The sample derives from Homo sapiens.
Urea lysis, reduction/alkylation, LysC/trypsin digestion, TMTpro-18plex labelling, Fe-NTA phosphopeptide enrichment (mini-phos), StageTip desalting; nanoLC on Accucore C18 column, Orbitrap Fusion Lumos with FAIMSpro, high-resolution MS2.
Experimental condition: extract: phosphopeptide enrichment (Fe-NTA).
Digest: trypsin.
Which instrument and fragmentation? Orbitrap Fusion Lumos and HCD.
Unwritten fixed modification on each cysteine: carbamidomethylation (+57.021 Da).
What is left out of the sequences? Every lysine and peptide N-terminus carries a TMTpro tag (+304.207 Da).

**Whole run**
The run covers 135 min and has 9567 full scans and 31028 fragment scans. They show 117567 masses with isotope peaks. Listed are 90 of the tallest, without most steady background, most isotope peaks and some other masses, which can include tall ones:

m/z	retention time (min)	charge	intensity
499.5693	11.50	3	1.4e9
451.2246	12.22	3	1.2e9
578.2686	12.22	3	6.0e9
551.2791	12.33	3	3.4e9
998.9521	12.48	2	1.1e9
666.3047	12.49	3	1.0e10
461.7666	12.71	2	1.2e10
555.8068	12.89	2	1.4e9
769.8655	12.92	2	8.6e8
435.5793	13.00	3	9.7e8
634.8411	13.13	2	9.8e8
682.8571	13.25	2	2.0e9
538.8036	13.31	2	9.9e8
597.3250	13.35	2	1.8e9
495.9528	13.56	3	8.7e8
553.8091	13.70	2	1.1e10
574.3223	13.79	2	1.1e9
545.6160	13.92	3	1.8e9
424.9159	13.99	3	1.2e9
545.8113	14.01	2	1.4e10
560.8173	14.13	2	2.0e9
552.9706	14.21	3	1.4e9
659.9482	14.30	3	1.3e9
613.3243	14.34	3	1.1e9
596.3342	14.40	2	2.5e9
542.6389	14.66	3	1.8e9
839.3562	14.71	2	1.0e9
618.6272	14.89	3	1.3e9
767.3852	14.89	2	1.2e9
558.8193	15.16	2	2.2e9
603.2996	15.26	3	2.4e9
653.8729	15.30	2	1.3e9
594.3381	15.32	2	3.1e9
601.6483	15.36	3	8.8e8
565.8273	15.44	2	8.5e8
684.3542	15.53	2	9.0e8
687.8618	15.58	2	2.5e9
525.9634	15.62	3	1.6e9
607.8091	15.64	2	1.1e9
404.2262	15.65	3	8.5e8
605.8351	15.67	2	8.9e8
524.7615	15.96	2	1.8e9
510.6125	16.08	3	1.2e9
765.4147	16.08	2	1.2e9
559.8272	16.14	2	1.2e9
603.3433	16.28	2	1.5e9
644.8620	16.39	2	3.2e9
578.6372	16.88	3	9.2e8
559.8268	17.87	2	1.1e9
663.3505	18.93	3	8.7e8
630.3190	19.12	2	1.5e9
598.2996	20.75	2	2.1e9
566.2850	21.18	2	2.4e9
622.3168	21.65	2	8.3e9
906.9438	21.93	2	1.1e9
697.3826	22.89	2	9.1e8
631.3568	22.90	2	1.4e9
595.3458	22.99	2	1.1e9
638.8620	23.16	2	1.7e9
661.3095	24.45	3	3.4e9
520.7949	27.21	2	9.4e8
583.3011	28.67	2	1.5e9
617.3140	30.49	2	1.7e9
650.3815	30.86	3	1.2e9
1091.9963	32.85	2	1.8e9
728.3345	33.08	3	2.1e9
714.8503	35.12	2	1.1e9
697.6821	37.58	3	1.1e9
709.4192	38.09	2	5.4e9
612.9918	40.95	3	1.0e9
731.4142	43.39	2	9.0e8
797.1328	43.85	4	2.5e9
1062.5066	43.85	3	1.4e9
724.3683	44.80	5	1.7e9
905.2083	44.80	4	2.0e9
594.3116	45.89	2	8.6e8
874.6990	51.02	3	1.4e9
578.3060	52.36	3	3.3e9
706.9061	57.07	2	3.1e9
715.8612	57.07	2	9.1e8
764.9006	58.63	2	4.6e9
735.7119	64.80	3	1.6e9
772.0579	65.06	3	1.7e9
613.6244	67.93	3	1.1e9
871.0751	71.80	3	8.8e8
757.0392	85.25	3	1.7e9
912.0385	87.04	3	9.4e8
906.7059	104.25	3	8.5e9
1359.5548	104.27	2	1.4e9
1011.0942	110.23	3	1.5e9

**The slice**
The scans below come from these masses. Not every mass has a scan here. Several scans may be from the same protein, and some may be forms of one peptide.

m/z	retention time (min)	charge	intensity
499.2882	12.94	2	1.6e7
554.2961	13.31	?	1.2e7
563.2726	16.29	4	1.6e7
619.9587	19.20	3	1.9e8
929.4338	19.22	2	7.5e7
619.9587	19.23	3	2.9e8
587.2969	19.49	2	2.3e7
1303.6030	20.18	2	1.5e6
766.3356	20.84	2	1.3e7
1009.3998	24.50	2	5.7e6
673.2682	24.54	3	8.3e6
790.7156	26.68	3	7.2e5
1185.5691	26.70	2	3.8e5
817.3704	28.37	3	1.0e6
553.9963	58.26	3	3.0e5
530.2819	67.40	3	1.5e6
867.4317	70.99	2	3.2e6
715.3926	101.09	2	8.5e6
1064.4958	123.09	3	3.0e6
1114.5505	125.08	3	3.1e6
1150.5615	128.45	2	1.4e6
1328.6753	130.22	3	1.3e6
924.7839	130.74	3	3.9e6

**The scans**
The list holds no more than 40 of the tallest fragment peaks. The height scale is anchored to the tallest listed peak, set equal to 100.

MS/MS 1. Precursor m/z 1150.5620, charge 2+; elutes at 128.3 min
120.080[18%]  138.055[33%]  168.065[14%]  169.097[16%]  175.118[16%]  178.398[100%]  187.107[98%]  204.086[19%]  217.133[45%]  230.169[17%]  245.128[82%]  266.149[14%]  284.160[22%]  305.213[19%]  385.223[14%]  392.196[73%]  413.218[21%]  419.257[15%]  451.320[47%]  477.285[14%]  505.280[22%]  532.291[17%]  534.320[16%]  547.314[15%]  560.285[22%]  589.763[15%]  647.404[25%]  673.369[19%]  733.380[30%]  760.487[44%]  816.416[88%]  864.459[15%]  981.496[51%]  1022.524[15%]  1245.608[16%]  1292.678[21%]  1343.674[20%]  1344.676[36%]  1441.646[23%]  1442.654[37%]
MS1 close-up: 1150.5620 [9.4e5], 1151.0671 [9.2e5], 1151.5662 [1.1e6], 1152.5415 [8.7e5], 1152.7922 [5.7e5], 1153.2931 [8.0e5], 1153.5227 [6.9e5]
Identified fragments: [(187.107, "y2 +PA"), (419.257, "b1 +N"), (547.314, "b2 +Q"), (733.380, "b4 +GE"), (1441.646, "b10"), (169.097, "y2-H2O"), (816.416, "b5-H3PO4"), (1343.674, "b10-H3PO4"), (266.149, "PAP internal"), (392.196, "PFF internal"), (413.218, "PAPF internal"), (505.280, "PFFL internal"), (560.285, "PAPFF internal"), (673.369, "PAPFFL internal"), (120.080, "F immonium"), (305.213, "tag ion"), (1442.654, "b10 13C")]
Assignment: NQGET[+79.9663]PTTEVPAPFFLPA
How sure: 0.80
Protein: Cell division cycle protein 23 homolog (CDC23, Q9UJX2), if the peptide is right

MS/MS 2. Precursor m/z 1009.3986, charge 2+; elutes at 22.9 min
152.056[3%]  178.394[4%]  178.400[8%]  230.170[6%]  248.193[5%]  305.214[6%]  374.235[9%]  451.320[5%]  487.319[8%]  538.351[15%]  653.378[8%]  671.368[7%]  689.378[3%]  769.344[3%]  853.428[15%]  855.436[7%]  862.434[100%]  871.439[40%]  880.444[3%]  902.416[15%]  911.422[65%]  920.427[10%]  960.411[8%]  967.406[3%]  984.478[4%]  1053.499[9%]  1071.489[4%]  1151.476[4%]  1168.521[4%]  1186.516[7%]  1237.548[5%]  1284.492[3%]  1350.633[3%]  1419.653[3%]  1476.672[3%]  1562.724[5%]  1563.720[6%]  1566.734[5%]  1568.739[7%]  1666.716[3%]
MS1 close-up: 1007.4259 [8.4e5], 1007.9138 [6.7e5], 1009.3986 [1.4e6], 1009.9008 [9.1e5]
Identified fragments: [(451.320, "y1 +K"), (538.351, "y2 +S"), (653.378, "y3 +D"), (855.436, "y5 +SD"), (984.478, "y6 +E"), (1151.476, "y7 +S[+79.9663]"), (1053.499, "y7-H3PO4"), (1168.521, "y8-H3PO4"), (487.319, "b2-H3PO4"), (769.344, "b4-H3PO4"), (960.411, "parent-H3PO4^2"), (305.214, "tag ion")]
Assignment: S[+79.9663]LS[+79.9663]DS[+79.9663]ESDDSK
How sure: 0.98
Protein: Chromobox protein homolog 3 (CBX3, Q13185)

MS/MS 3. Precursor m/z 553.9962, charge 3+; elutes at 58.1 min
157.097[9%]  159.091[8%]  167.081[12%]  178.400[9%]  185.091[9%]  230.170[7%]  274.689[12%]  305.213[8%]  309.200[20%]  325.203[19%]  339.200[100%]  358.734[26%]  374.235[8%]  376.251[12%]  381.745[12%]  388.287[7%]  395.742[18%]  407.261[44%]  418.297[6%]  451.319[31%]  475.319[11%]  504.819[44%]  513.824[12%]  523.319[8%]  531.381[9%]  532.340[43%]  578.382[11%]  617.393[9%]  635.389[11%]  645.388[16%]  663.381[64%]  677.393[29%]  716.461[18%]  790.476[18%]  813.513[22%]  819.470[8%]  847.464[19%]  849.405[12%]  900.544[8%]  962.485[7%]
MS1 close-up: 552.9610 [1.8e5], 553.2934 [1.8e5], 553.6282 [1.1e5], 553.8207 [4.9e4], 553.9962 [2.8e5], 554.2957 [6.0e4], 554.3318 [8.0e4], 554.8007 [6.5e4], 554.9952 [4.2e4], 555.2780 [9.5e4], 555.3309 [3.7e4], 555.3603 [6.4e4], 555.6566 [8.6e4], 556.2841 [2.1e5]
Identified fragments: [(451.319, "y1 +K"), (274.689, "y2^2 +P"), (617.393, "y3 +S[-18.0106]"), (309.200, "y3^2"), (716.461, "y4 +V"), (358.734, "y4^2"), (813.513, "y5 +P"), (407.261, "y5^2"), (900.544, "y6 +S"), (376.251, "b1 +A"), (475.319, "b2 +V"), (532.340, "b3 +G"), (663.381, "b4 +M"), (847.464, "b6 +PS"), (635.389, "a4"), (819.470, "a6"), (157.097, "VG internal"), (167.081, "S[-18.0106]P internal"), (185.091, "PS internal"), (305.213, "tag ion")]
Assignment: AVGMPSPVS[-18.0106]PK
How sure: 0.90
Protein: AF4/FMR2 family member 4 (AFF4, Q9UHB7)

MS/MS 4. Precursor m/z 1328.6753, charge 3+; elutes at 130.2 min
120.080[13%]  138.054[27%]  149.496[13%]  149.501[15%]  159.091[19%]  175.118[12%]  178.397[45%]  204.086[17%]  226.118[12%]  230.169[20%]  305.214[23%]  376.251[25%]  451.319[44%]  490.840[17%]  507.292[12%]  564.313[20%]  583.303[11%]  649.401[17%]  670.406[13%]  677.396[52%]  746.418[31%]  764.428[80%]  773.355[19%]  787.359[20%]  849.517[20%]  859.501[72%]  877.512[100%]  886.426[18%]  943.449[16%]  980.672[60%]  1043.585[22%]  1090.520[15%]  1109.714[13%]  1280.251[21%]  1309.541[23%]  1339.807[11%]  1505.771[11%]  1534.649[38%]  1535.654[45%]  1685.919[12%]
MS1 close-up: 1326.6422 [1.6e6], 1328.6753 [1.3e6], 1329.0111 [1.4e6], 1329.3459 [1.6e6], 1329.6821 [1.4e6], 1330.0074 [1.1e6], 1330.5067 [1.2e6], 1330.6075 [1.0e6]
Identified fragments: [(451.319, "y1 +K"), (980.672, "y3 +PK"), (490.840, "y3^2"), (1109.714, "y4 +E"), (1339.807, "y6 +TE"), (670.406, "y6^2"), (376.251, "b1 +A"), (507.292, "b2 +M"), (564.313, "b3 +G"), (677.396, "b4 +I"), (764.428, "b5 +S"), (877.512, "b6 +I"), (746.418, "b5-H2O"), (859.501, "b6-H2O"), (1043.585, "b8-H3PO4"), (649.401, "a4"), (849.517, "a6"), (120.080, "F immonium"), (305.214, "tag ion")]
Assignment: AMGISIPS[+79.9663]PVMENNFVDLTEDTEEPKK
How sure: 0.85
Protein: Bromodomain-containing protein 7 (BRD7, Q9NPI1)

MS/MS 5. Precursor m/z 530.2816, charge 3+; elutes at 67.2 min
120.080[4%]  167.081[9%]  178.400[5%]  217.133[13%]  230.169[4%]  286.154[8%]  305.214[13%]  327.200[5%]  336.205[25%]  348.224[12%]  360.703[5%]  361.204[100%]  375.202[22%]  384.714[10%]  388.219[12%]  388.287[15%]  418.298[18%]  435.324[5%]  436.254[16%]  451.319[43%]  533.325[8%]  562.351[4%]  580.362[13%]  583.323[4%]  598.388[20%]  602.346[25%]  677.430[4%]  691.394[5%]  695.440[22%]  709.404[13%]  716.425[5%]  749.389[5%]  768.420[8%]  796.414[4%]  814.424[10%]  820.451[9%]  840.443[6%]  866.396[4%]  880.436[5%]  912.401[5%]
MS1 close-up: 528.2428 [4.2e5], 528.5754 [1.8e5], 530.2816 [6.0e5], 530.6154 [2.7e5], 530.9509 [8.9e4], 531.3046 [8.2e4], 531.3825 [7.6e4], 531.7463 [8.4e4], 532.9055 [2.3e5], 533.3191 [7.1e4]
Identified fragments: [(451.319, "y1 +K"), (580.362, "y2 +E"), (709.404, "y3 +E"), (840.443, "y4 +M"), (436.254, "b1 +M"), (583.323, "b2 +F"), (749.389, "b4 +S[-18.0106]P"), (880.436, "b5 +M"), (562.351, "y2-H2O"), (691.394, "y3-H2O"), (120.080, "F immonium"), (305.214, "tag ion")]
Assignment: MFS[-18.0106]PMEEK
How sure: 0.90
Protein: AF4/FMR2 family member 4 (AFF4, Q9UHB7)

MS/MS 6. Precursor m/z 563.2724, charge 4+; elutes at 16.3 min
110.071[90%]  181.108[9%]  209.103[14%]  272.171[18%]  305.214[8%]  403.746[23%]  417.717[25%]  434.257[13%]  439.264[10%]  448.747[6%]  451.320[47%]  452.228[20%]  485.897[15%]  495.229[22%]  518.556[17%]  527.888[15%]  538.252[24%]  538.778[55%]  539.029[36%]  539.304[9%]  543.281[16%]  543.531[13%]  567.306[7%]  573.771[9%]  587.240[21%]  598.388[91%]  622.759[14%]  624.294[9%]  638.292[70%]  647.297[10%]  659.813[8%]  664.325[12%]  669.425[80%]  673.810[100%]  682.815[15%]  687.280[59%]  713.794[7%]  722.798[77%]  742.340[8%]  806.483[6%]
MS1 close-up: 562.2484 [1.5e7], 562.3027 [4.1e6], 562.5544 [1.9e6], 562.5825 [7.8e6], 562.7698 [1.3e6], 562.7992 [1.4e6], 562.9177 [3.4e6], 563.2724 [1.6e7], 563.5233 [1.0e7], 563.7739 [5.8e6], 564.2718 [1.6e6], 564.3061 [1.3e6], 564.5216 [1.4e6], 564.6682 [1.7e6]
Identified fragments: [(451.320, "y1 +K"), (598.388, "y2 +F"), (669.425, "y3 +A"), (806.483, "y4 +H"), (403.746, "y4^2"), (439.264, "y5^2 +A"), (539.304, "y7^2 +AE"), (434.257, "b1 +E"), (417.717, "b4^2 +RED"), (587.240, "b7^2 +S[+79.9663]GD"), (622.759, "b8^2 +A"), (687.280, "b9^2 +E"), (722.798, "b10^2 +A"), (527.888, "b11^3 +H"), (452.228, "b5-H3PO4^2"), (538.252, "b7-H3PO4^2"), (573.771, "b8-H3PO4^2"), (638.292, "b9-H3PO4^2"), (673.810, "b10-H3PO4^2"), (713.794, "b10-H2O^2"), (742.340, "b11-H3PO4^2"), (538.778, "parent-H3PO4^4"), (181.108, "AH-CO internal"), (209.103, "AH internal"), (110.071, "H immonium"), (305.214, "tag ion"), (539.029, "parent-H3PO4^4 13C")]
Assignment: EREDS[+79.9663]GDAEAHAFK
How sure: 0.99
Protein: Bromodomain-containing protein 7 (BRD7, Q9NPI1)

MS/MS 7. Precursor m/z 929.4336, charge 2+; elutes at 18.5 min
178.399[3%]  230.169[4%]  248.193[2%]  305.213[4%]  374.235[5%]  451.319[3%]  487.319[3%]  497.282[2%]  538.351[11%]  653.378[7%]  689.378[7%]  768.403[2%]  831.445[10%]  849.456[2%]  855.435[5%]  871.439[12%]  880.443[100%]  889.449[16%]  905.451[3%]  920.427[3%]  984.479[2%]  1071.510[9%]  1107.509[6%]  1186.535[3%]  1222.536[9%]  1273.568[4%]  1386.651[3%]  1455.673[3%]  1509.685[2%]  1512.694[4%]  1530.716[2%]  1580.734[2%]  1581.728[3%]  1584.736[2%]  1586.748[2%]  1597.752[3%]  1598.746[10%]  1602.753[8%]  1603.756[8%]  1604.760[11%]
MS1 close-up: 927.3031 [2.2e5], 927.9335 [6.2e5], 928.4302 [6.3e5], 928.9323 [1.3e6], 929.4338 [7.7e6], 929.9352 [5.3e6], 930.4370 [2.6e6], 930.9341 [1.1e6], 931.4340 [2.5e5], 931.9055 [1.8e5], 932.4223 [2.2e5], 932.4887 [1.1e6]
Compared with scan 2, the neutral mass is about 159.93 Da lighter. Shared peaks include scan 2's y1, y2, y3, y5 and y6.
Identified fragments: [(451.319, "y1 +K"), (538.351, "y2 +S"), (653.378, "y3 +D"), (768.403, "y4 +D"), (855.435, "y5 +S"), (984.479, "y6 +E"), (1071.510, "y7 +S"), (1186.535, "y8 +D"), (1273.568, "y9 +S"), (1386.651, "y10 +L"), (487.319, "b2-H3PO4"), (689.378, "b4-H3PO4"), (905.451, "b6-H3PO4"), (1107.509, "b8-H3PO4"), (1222.536, "b9-H3PO4"), (880.443, "parent-H3PO4^2"), (920.427, "parent-H2O^2"), (305.213, "tag ion")]
Assignment: S[+79.9663]LSDSESDDSK
How sure: 0.99
Protein: Chromobox protein homolog 3 (CBX3, Q13185)

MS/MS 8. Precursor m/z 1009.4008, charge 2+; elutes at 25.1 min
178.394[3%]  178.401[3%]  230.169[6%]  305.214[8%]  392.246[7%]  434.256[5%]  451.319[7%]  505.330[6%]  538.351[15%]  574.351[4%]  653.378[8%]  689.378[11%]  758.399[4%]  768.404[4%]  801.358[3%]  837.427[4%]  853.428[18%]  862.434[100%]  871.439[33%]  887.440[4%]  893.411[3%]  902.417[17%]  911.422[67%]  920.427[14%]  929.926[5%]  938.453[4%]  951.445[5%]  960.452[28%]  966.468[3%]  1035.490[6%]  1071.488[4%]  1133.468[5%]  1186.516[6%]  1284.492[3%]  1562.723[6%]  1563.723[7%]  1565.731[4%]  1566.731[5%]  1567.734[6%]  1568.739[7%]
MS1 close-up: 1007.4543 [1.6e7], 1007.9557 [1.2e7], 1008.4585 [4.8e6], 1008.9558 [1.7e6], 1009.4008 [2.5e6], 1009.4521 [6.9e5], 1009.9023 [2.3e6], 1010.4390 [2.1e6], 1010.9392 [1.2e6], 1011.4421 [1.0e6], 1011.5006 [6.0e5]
The same precursor as scan 2, but 2 min later. A modification may sit on another residue here, which would move the fragments between the two sites. Shared peaks include scan 2's y1, y2 and y3.
Identified fragments: [(451.319, "y1 +K"), (538.351, "y2 +S"), (653.378, "y3 +D"), (768.404, "y4 +D"), (392.246, "b1 +S"), (505.330, "b2 +L"), (837.427, "y5-H3PO4"), (966.468, "y6-H3PO4"), (1133.468, "y7-H3PO4"), (574.351, "b3-H3PO4"), (689.378, "b4-H3PO4"), (305.214, "tag ion")]
Assignment: SLS[+79.9663]DS[+79.9663]ES[+79.9663]DDSK
How sure: 0.98
Protein: Chromobox protein homolog 3 (CBX3, Q13185)

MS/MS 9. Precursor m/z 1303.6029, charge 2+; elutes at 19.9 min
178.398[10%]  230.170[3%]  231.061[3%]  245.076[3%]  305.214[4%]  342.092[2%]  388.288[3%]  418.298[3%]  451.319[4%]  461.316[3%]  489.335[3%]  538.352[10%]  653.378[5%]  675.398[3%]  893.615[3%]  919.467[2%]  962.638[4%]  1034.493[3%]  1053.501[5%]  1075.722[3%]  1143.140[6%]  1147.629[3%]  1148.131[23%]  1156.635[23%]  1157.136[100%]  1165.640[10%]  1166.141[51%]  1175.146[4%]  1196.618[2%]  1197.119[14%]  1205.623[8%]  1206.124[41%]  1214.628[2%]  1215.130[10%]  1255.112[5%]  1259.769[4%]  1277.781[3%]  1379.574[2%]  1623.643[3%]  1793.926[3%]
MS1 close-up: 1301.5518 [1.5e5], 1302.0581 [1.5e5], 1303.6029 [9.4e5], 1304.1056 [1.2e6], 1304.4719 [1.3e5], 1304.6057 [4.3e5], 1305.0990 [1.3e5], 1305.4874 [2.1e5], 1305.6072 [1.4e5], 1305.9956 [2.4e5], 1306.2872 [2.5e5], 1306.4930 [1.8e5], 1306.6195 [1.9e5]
Identified fragments: [(451.319, "y1 +K"), (538.352, "y2 +S"), (653.378, "y3 +D"), (461.316, "b1 +R"), (893.615, "b2 +K"), (1053.501, "y7-H3PO4"), (962.638, "b3-H3PO4"), (1075.722, "b4-H3PO4"), (305.214, "tag ion")]
Assignment: RKS[+79.9663]LS[+79.9663]DSES[+79.9663]DDSK
How sure: 0.40
Lower-ranked matches: RKS[+79.9663]LS[+79.9663]DS[+79.9663]ESDDSK (confidence 0.35); RKS[+79.9663]LSDS[+79.9663]ES[+79.9663]DDSK (confidence 0.15)
The site of the modification is ambiguous.
Protein: Chromobox protein homolog 3 (CBX3, Q13185)

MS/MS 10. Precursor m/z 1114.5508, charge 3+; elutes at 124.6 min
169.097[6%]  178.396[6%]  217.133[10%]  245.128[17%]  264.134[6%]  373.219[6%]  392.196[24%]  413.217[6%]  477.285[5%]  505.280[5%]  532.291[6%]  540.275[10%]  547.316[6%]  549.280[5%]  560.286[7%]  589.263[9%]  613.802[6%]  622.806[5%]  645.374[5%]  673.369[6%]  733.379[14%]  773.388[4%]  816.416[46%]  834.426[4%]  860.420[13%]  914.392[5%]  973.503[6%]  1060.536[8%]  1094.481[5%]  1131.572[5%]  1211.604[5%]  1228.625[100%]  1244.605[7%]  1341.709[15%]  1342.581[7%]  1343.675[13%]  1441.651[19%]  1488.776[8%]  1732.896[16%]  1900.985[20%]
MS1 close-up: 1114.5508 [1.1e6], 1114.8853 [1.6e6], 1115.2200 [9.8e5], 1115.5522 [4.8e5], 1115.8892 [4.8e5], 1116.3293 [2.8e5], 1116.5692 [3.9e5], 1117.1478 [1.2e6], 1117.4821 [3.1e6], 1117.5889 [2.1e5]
Identified fragments: [(373.219, "y3 +PTR"), (773.388, "y7"), (860.420, "y8 +S"), (973.503, "y9 +L"), (1060.536, "y10 +S"), (1131.572, "y11 +A"), (1228.625, "y12 +P"), (1341.709, "y13 +L"), (1488.776, "y14 +F"), (1732.896, "y16 +PF"), (1900.985, "y18 +PA"), (547.316, "b2 +NQ"), (733.379, "b4 +GE"), (914.392, "b5 +T[+79.9663]"), (1342.581, "b9"), (1441.651, "b10 +V"), (1211.604, "y12-NH3"), (816.416, "b5-H3PO4"), (1094.481, "b7-H2O"), (1244.605, "b9-H3PO4"), (1343.675, "b10-H3PO4"), (169.097, "PA internal"), (217.133, "PF-CO internal"), (245.128, "PF internal"), (392.196, "PFF internal"), (413.217, "PAPF internal"), (505.280, "PFFL internal"), (560.286, "PAPFF internal"), (673.369, "PAPFFL internal")]
Assignment: NQGET[+79.9663]PTTEVPAPFFLPASLSANNTPTR
How sure: 0.90
Lower-ranked matches: NQGETPT[+79.9663]TEVPAPFFLPASLSANNTPTR (confidence 0.05)
The site of the modification is ambiguous.
Protein: Cell division cycle protein 23 homolog (CDC23, Q9UJX2)

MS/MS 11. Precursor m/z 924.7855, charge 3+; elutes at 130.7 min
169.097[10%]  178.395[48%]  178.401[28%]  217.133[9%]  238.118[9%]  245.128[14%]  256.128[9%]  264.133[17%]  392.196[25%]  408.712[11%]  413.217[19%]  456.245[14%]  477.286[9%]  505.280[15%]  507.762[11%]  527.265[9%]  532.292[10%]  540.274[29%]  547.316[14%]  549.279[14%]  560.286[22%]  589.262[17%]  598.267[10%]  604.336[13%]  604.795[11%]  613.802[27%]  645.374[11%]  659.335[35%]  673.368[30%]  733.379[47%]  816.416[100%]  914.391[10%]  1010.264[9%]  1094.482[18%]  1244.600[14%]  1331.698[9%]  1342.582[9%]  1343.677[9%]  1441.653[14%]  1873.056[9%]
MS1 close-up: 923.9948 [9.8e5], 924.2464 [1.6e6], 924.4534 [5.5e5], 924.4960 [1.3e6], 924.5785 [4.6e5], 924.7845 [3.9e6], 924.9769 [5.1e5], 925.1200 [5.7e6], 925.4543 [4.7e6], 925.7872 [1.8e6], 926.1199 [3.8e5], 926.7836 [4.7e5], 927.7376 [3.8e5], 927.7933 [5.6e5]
Compared with scan 10, this peptide measures about 569.30 Da lighter. Shared peaks include scan 10's b2, b4, b5, b9 and b10. Shifted by that mass: scan 10's y12 to 659.335 (y7 here), y18 to 1331.698 (y13 here).
Identified fragments: [(659.335, "y7"), (1331.698, "y13"), (547.316, "b2 +NQ"), (604.336, "b3 +G"), (733.379, "b4 +E"), (914.391, "b5 +T[+79.9663]"), (1342.582, "b9"), (1441.653, "b10 +V"), (816.416, "b5-H3PO4"), (1094.482, "b7-H2O"), (1244.600, "b9-H3PO4"), (1343.677, "b10-H3PO4"), (238.118, "PAS-H2O internal"), (256.128, "PAS internal"), (392.196, "PFF internal"), (413.217, "PAPF internal"), (456.245, "PASLS internal"), (505.280, "PFFL internal"), (560.286, "PAPFF internal"), (673.368, "PAPFFL internal")]
Assignment: NQGET[+79.9663]PTTEVPAPFFLPASLSAN
How sure: 0.90
Protein: Cell division cycle protein 23 homolog (CDC23, Q9UJX2)

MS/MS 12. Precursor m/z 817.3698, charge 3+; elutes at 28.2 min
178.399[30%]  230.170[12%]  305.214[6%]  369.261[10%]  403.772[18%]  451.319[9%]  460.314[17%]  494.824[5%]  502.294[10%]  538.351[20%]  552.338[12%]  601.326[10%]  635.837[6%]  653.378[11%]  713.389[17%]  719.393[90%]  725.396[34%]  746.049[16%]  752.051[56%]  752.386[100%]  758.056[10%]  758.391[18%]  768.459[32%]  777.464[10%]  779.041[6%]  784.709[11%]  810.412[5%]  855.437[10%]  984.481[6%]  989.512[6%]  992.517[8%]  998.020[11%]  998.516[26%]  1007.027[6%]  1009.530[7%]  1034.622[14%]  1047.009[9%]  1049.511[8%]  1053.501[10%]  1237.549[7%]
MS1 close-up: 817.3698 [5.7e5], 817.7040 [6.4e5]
Relative to scan 8, this peptide measures about 432.30 Da heavier. The peaks in common include scan 8's y1, y2 and y3.
Identified fragments: [(451.319, "y1 +K"), (538.351, "y2 +S"), (653.378, "y3 +D"), (855.437, "y5 +SD"), (984.481, "y6 +E"), (369.261, "b1^2 +K"), (1053.501, "y7-H3PO4"), (403.772, "b2-H3PO4^2"), (460.314, "b3-H3PO4^2"), (601.326, "b5-H3PO4^2"), (784.709, "parent-H3PO4^3"), (305.214, "tag ion")]
Assignment: KS[+79.9663]LS[+79.9663]DS[+79.9663]ESDDSK
How sure: 0.98
Protein: Chromobox protein homolog 3 (CBX3, Q13185)

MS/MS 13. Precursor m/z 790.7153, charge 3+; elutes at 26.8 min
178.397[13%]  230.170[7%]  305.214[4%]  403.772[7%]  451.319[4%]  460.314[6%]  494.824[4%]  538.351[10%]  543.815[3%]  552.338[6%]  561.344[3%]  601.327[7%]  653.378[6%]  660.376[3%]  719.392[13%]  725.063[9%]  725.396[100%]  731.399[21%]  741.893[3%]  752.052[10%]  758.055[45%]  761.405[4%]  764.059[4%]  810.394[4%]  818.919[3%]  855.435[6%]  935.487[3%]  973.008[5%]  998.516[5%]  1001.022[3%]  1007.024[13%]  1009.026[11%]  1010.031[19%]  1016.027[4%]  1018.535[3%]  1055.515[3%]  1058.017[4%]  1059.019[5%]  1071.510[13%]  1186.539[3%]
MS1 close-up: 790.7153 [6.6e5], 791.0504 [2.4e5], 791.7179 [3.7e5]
Relative to scan 12, this peptide measures about 79.96 Da lighter. Shared peaks include that scan's y1, y2, y3 and y5.
Identified fragments: [(451.319, "y1 +K"), (538.351, "y2 +S"), (653.378, "y3 +D"), (855.435, "y5 +SD"), (1071.510, "y7 +SE"), (1186.539, "y8 +D"), (403.772, "b2-H3PO4^2"), (460.314, "b3-H3PO4^2"), (543.815, "b4-H3PO4^2"), (601.327, "b5-H3PO4^2"), (810.394, "b9-H3PO4^2"), (758.055, "parent-H3PO4^3"), (305.214, "tag ion")]
Assignment: KS[+79.9663]LS[+79.9663]DSESDDSK
How sure: 0.99
Protein: Chromobox protein homolog 3 (CBX3, Q13185)

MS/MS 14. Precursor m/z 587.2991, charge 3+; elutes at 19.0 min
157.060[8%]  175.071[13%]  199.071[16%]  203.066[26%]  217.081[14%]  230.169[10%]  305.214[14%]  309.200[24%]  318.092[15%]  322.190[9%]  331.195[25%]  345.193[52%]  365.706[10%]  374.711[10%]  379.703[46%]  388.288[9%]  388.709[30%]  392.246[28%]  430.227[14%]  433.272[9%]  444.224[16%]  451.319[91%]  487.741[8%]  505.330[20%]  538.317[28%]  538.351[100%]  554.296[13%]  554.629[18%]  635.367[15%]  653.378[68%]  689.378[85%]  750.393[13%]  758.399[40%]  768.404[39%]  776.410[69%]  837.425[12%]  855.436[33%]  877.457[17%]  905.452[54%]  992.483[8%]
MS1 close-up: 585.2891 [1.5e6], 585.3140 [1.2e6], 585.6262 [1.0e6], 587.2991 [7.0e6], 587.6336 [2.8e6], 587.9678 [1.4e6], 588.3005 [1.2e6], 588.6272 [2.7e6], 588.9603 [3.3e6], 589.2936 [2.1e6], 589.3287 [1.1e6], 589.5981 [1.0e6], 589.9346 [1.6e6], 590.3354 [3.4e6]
Against scan 7, this peptide measures about 97.98 Da lighter. Shared peaks include scan 7's y1, y2, y3, y4 and y5.
Identified fragments: [(451.319, "y1 +K"), (538.351, "y2 +S"), (653.378, "y3 +D"), (768.404, "y4 +D"), (855.436, "y5 +S"), (392.246, "b1 +S"), (505.330, "b2 +L"), (689.378, "b4 +S[-18.0106]D"), (776.410, "b5 +S"), (905.452, "b6 +E"), (992.483, "b7 +S"), (635.367, "y3-H2O"), (750.393, "y4-H2O"), (837.425, "y5-H2O"), (758.399, "b5-H2O"), (877.457, "a6"), (175.071, "DS-CO internal"), (199.071, "SE-H2O internal"), (203.066, "DS internal"), (217.081, "SE internal"), (318.092, "SDD internal"), (305.214, "tag ion")]
Assignment: SLS[-18.0106]DSESDDSK
How sure: 0.80
Protein: Chromobox protein homolog 3 (CBX3, Q13185), if the peptide is right

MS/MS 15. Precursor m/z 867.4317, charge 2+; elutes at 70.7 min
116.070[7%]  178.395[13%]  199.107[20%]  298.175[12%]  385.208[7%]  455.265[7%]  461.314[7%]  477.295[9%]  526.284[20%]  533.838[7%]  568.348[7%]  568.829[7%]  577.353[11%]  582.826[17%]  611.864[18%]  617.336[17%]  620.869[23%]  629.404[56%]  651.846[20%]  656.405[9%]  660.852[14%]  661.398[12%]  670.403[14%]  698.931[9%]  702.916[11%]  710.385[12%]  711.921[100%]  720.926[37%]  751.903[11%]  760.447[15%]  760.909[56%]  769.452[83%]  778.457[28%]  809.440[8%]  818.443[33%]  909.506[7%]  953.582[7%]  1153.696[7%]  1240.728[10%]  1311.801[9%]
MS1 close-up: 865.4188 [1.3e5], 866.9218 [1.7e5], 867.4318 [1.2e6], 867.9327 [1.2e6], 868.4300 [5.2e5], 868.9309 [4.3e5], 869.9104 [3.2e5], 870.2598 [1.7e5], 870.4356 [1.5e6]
Identified fragments: [(116.070, "y1 +P"), (461.314, "b1 +R"), (526.284, "b6^2"), (582.826, "b7^2 +L"), (199.107, "y2-H3PO4"), (298.175, "y3-H3PO4"), (385.208, "y4-H3PO4"), (909.506, "y9-H3PO4"), (629.404, "b3-H3PO4"), (953.582, "b6-H3PO4"), (477.295, "b6-H3PO4^2"), (533.838, "b7-H3PO4^2"), (1153.696, "b8-H3PO4"), (577.353, "b8-H3PO4^2"), (617.336, "b8-H2O^2"), (1240.728, "b9-H3PO4"), (620.869, "b9-H3PO4^2"), (660.852, "b9-H2O^2"), (670.403, "b10-H3PO4^2"), (710.385, "b10-H2O^2"), (760.909, "b11-H3PO4^2"), (818.443, "parent-H3PO4^2")]
Assignment: RVS[+79.9663]PLNLSSVT[+79.9663]P
How sure: 0.98
Protein: Cell division cycle protein 23 homolog (CDC23, Q9UJX2)

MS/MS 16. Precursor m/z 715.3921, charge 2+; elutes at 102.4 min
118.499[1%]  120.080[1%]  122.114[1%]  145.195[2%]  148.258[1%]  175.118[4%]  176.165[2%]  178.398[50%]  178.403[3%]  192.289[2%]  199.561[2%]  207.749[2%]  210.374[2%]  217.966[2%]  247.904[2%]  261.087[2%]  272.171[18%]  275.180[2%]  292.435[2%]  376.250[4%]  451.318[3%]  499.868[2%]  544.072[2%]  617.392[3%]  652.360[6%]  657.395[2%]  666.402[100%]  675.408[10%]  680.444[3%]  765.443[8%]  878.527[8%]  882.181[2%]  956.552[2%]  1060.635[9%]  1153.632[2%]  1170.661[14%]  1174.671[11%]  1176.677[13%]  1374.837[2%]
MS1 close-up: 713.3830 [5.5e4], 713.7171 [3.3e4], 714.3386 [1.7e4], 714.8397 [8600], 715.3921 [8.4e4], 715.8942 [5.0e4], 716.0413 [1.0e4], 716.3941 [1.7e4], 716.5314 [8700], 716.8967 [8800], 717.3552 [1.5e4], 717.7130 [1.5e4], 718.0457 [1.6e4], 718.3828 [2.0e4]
Identified fragments: nothing assigned
Assignment: not identified

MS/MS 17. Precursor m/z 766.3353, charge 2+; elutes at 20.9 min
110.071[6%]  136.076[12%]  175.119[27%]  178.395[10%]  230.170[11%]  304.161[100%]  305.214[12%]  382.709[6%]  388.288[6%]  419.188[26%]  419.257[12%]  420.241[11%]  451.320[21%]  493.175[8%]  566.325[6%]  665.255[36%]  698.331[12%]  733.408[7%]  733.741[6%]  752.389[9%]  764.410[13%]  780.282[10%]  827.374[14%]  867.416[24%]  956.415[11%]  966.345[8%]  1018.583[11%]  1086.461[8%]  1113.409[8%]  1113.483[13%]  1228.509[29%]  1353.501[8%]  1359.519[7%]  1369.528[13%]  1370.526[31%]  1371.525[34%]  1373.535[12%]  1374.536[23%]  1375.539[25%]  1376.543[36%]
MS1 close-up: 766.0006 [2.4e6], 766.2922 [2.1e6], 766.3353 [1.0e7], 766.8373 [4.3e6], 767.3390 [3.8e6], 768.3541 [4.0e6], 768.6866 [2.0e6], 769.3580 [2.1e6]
Identified fragments: [(175.119, "y1 +R"), (304.161, "y2 +E"), (419.188, "y3 +D"), (665.255, "y5 +MD"), (780.282, "y6 +D"), (966.345, "y8 +GE"), (1113.409, "y9 +F"), (419.257, "b1 +N"), (566.325, "b2 +F"), (752.389, "b4 +GE"), (867.416, "b5 +D"), (1113.483, "b7 +MD"), (1228.509, "b8 +D"), (305.214, "tag ion")]
Assignment: NFGEDMDDER
How sure: 0.99
Protein: Polyadenylate-binding protein 1 (PABPC1, P11940) (or a close relative)

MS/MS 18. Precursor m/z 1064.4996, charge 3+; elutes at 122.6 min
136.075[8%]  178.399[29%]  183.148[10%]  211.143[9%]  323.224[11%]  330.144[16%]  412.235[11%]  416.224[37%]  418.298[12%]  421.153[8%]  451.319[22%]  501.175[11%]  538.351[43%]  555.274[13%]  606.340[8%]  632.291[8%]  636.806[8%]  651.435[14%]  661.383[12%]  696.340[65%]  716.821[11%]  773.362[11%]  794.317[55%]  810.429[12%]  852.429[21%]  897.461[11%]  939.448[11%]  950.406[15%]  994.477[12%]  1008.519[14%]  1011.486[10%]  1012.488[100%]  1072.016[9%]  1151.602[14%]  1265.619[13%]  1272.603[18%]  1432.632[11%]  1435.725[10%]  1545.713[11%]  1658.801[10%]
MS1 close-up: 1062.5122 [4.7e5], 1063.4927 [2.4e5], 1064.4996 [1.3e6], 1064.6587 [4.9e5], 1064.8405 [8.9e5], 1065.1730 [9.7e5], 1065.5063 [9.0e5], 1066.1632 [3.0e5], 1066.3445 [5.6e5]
Identified fragments: [(416.224, "y4"), (794.317, "y8"), (950.406, "y10 +GV"), (606.340, "b3 +DVS"), (810.429, "b5 +GF"), (897.461, "b6 +S"), (1012.488, "b7 +D"), (1272.603, "b9 +PY"), (1432.632, "b10 +C"), (1545.713, "b11 +L"), (1658.801, "b12 +L"), (696.340, "y8-H3PO4"), (852.429, "y10-H3PO4"), (1008.519, "y12-H3PO4"), (1265.619, "y14-H3PO4"), (1435.725, "y16-H3PO4"), (994.477, "b7-H2O"), (421.153, "PYC internal"), (136.075, "Y immonium")]
Assignment: DVSGFSDPYCLLGIEQGVGVPGGS[+79.9663]PGSR
How sure: 0.90
Protein: Protein unc-13 homolog D (UNC13D, Q70J99)

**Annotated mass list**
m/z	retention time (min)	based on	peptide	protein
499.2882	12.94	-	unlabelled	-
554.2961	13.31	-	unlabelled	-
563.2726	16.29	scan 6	EREDS[+79.9663]GDAEAHAFK	BRD7
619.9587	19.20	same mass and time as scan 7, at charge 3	S[+79.9663]LSDSESDDSK	CBX3
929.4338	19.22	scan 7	S[+79.9663]LSDSESDDSK	CBX3
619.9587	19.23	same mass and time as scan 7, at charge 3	S[+79.9663]LSDSESDDSK	CBX3
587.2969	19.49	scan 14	SLS[-18.0106]DSESDDSK (uncertain)	CBX3, if the peptide is right
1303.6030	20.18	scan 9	RKS[+79.9663]LS[+79.9663]DSES[+79.9663]DDSK (site uncertain)	CBX3
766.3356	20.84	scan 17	NFGEDMDDER	PABPC1 (or a close relative)
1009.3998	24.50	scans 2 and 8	S[+79.9663]LS[+79.9663]DS[+79.9663]ESDDSK	CBX3
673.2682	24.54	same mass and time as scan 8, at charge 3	SLS[+79.9663]DS[+79.9663]ES[+79.9663]DDSK	CBX3
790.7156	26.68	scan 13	KS[+79.9663]LS[+79.9663]DSESDDSK	CBX3
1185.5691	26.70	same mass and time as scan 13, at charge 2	KS[+79.9663]LS[+79.9663]DSESDDSK	CBX3
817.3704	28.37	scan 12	KS[+79.9663]LS[+79.9663]DS[+79.9663]ESDDSK	CBX3
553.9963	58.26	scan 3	AVGMPSPVS[-18.0106]PK	AFF4
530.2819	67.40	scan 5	MFS[-18.0106]PMEEK	AFF4
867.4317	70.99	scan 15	RVS[+79.9663]PLNLSSVT[+79.9663]P	CDC23
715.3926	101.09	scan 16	unlabelled	-
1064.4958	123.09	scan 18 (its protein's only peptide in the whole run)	DVSGFSDPYCLLGIEQGVGVPGGS[+79.9663]PGSR	UNC13D (rests on one peptide)
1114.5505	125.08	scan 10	NQGET[+79.9663]PTTEVPAPFFLPASLSANNTPTR (site uncertain)	CDC23
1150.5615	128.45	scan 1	NQGET[+79.9663]PTTEVPAPFFLPA (uncertain)	CDC23, if the peptide is right
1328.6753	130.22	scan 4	AMGISIPS[+79.9663]PVMENNFVDLTEDTEEPKK	BRD7
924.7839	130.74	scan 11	NQGET[+79.9663]PTTEVPAPFFLPASLSAN	CDC23

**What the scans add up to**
- Scans 2, 7, 8, 9, 12 and 13: 3 peptides of Chromobox protein homolog 3 (CBX3, Q13185). These scans cover residues 91-103 of its 183 residues. Scan 14 may belong here too.
- Scans 3 and 5: 2 peptides of AF4/FMR2 family member 4 (AFF4, Q9UHB7). These scans cover residues 692-699 and 1050-1060 of its 1163 residues.
- Scans 4 and 6: 2 peptides of Bromodomain-containing protein 7 (BRD7, Q9NPI1). These scans cover residues 275-288 and 614-640 of its 651 residues.
- Scans 10, 11 and 15: 3 peptides of Cell division cycle protein 23 homolog (CDC23, Q9UJX2). These scans cover residues 558-597 of its 597 residues. Scan 1 may belong here too.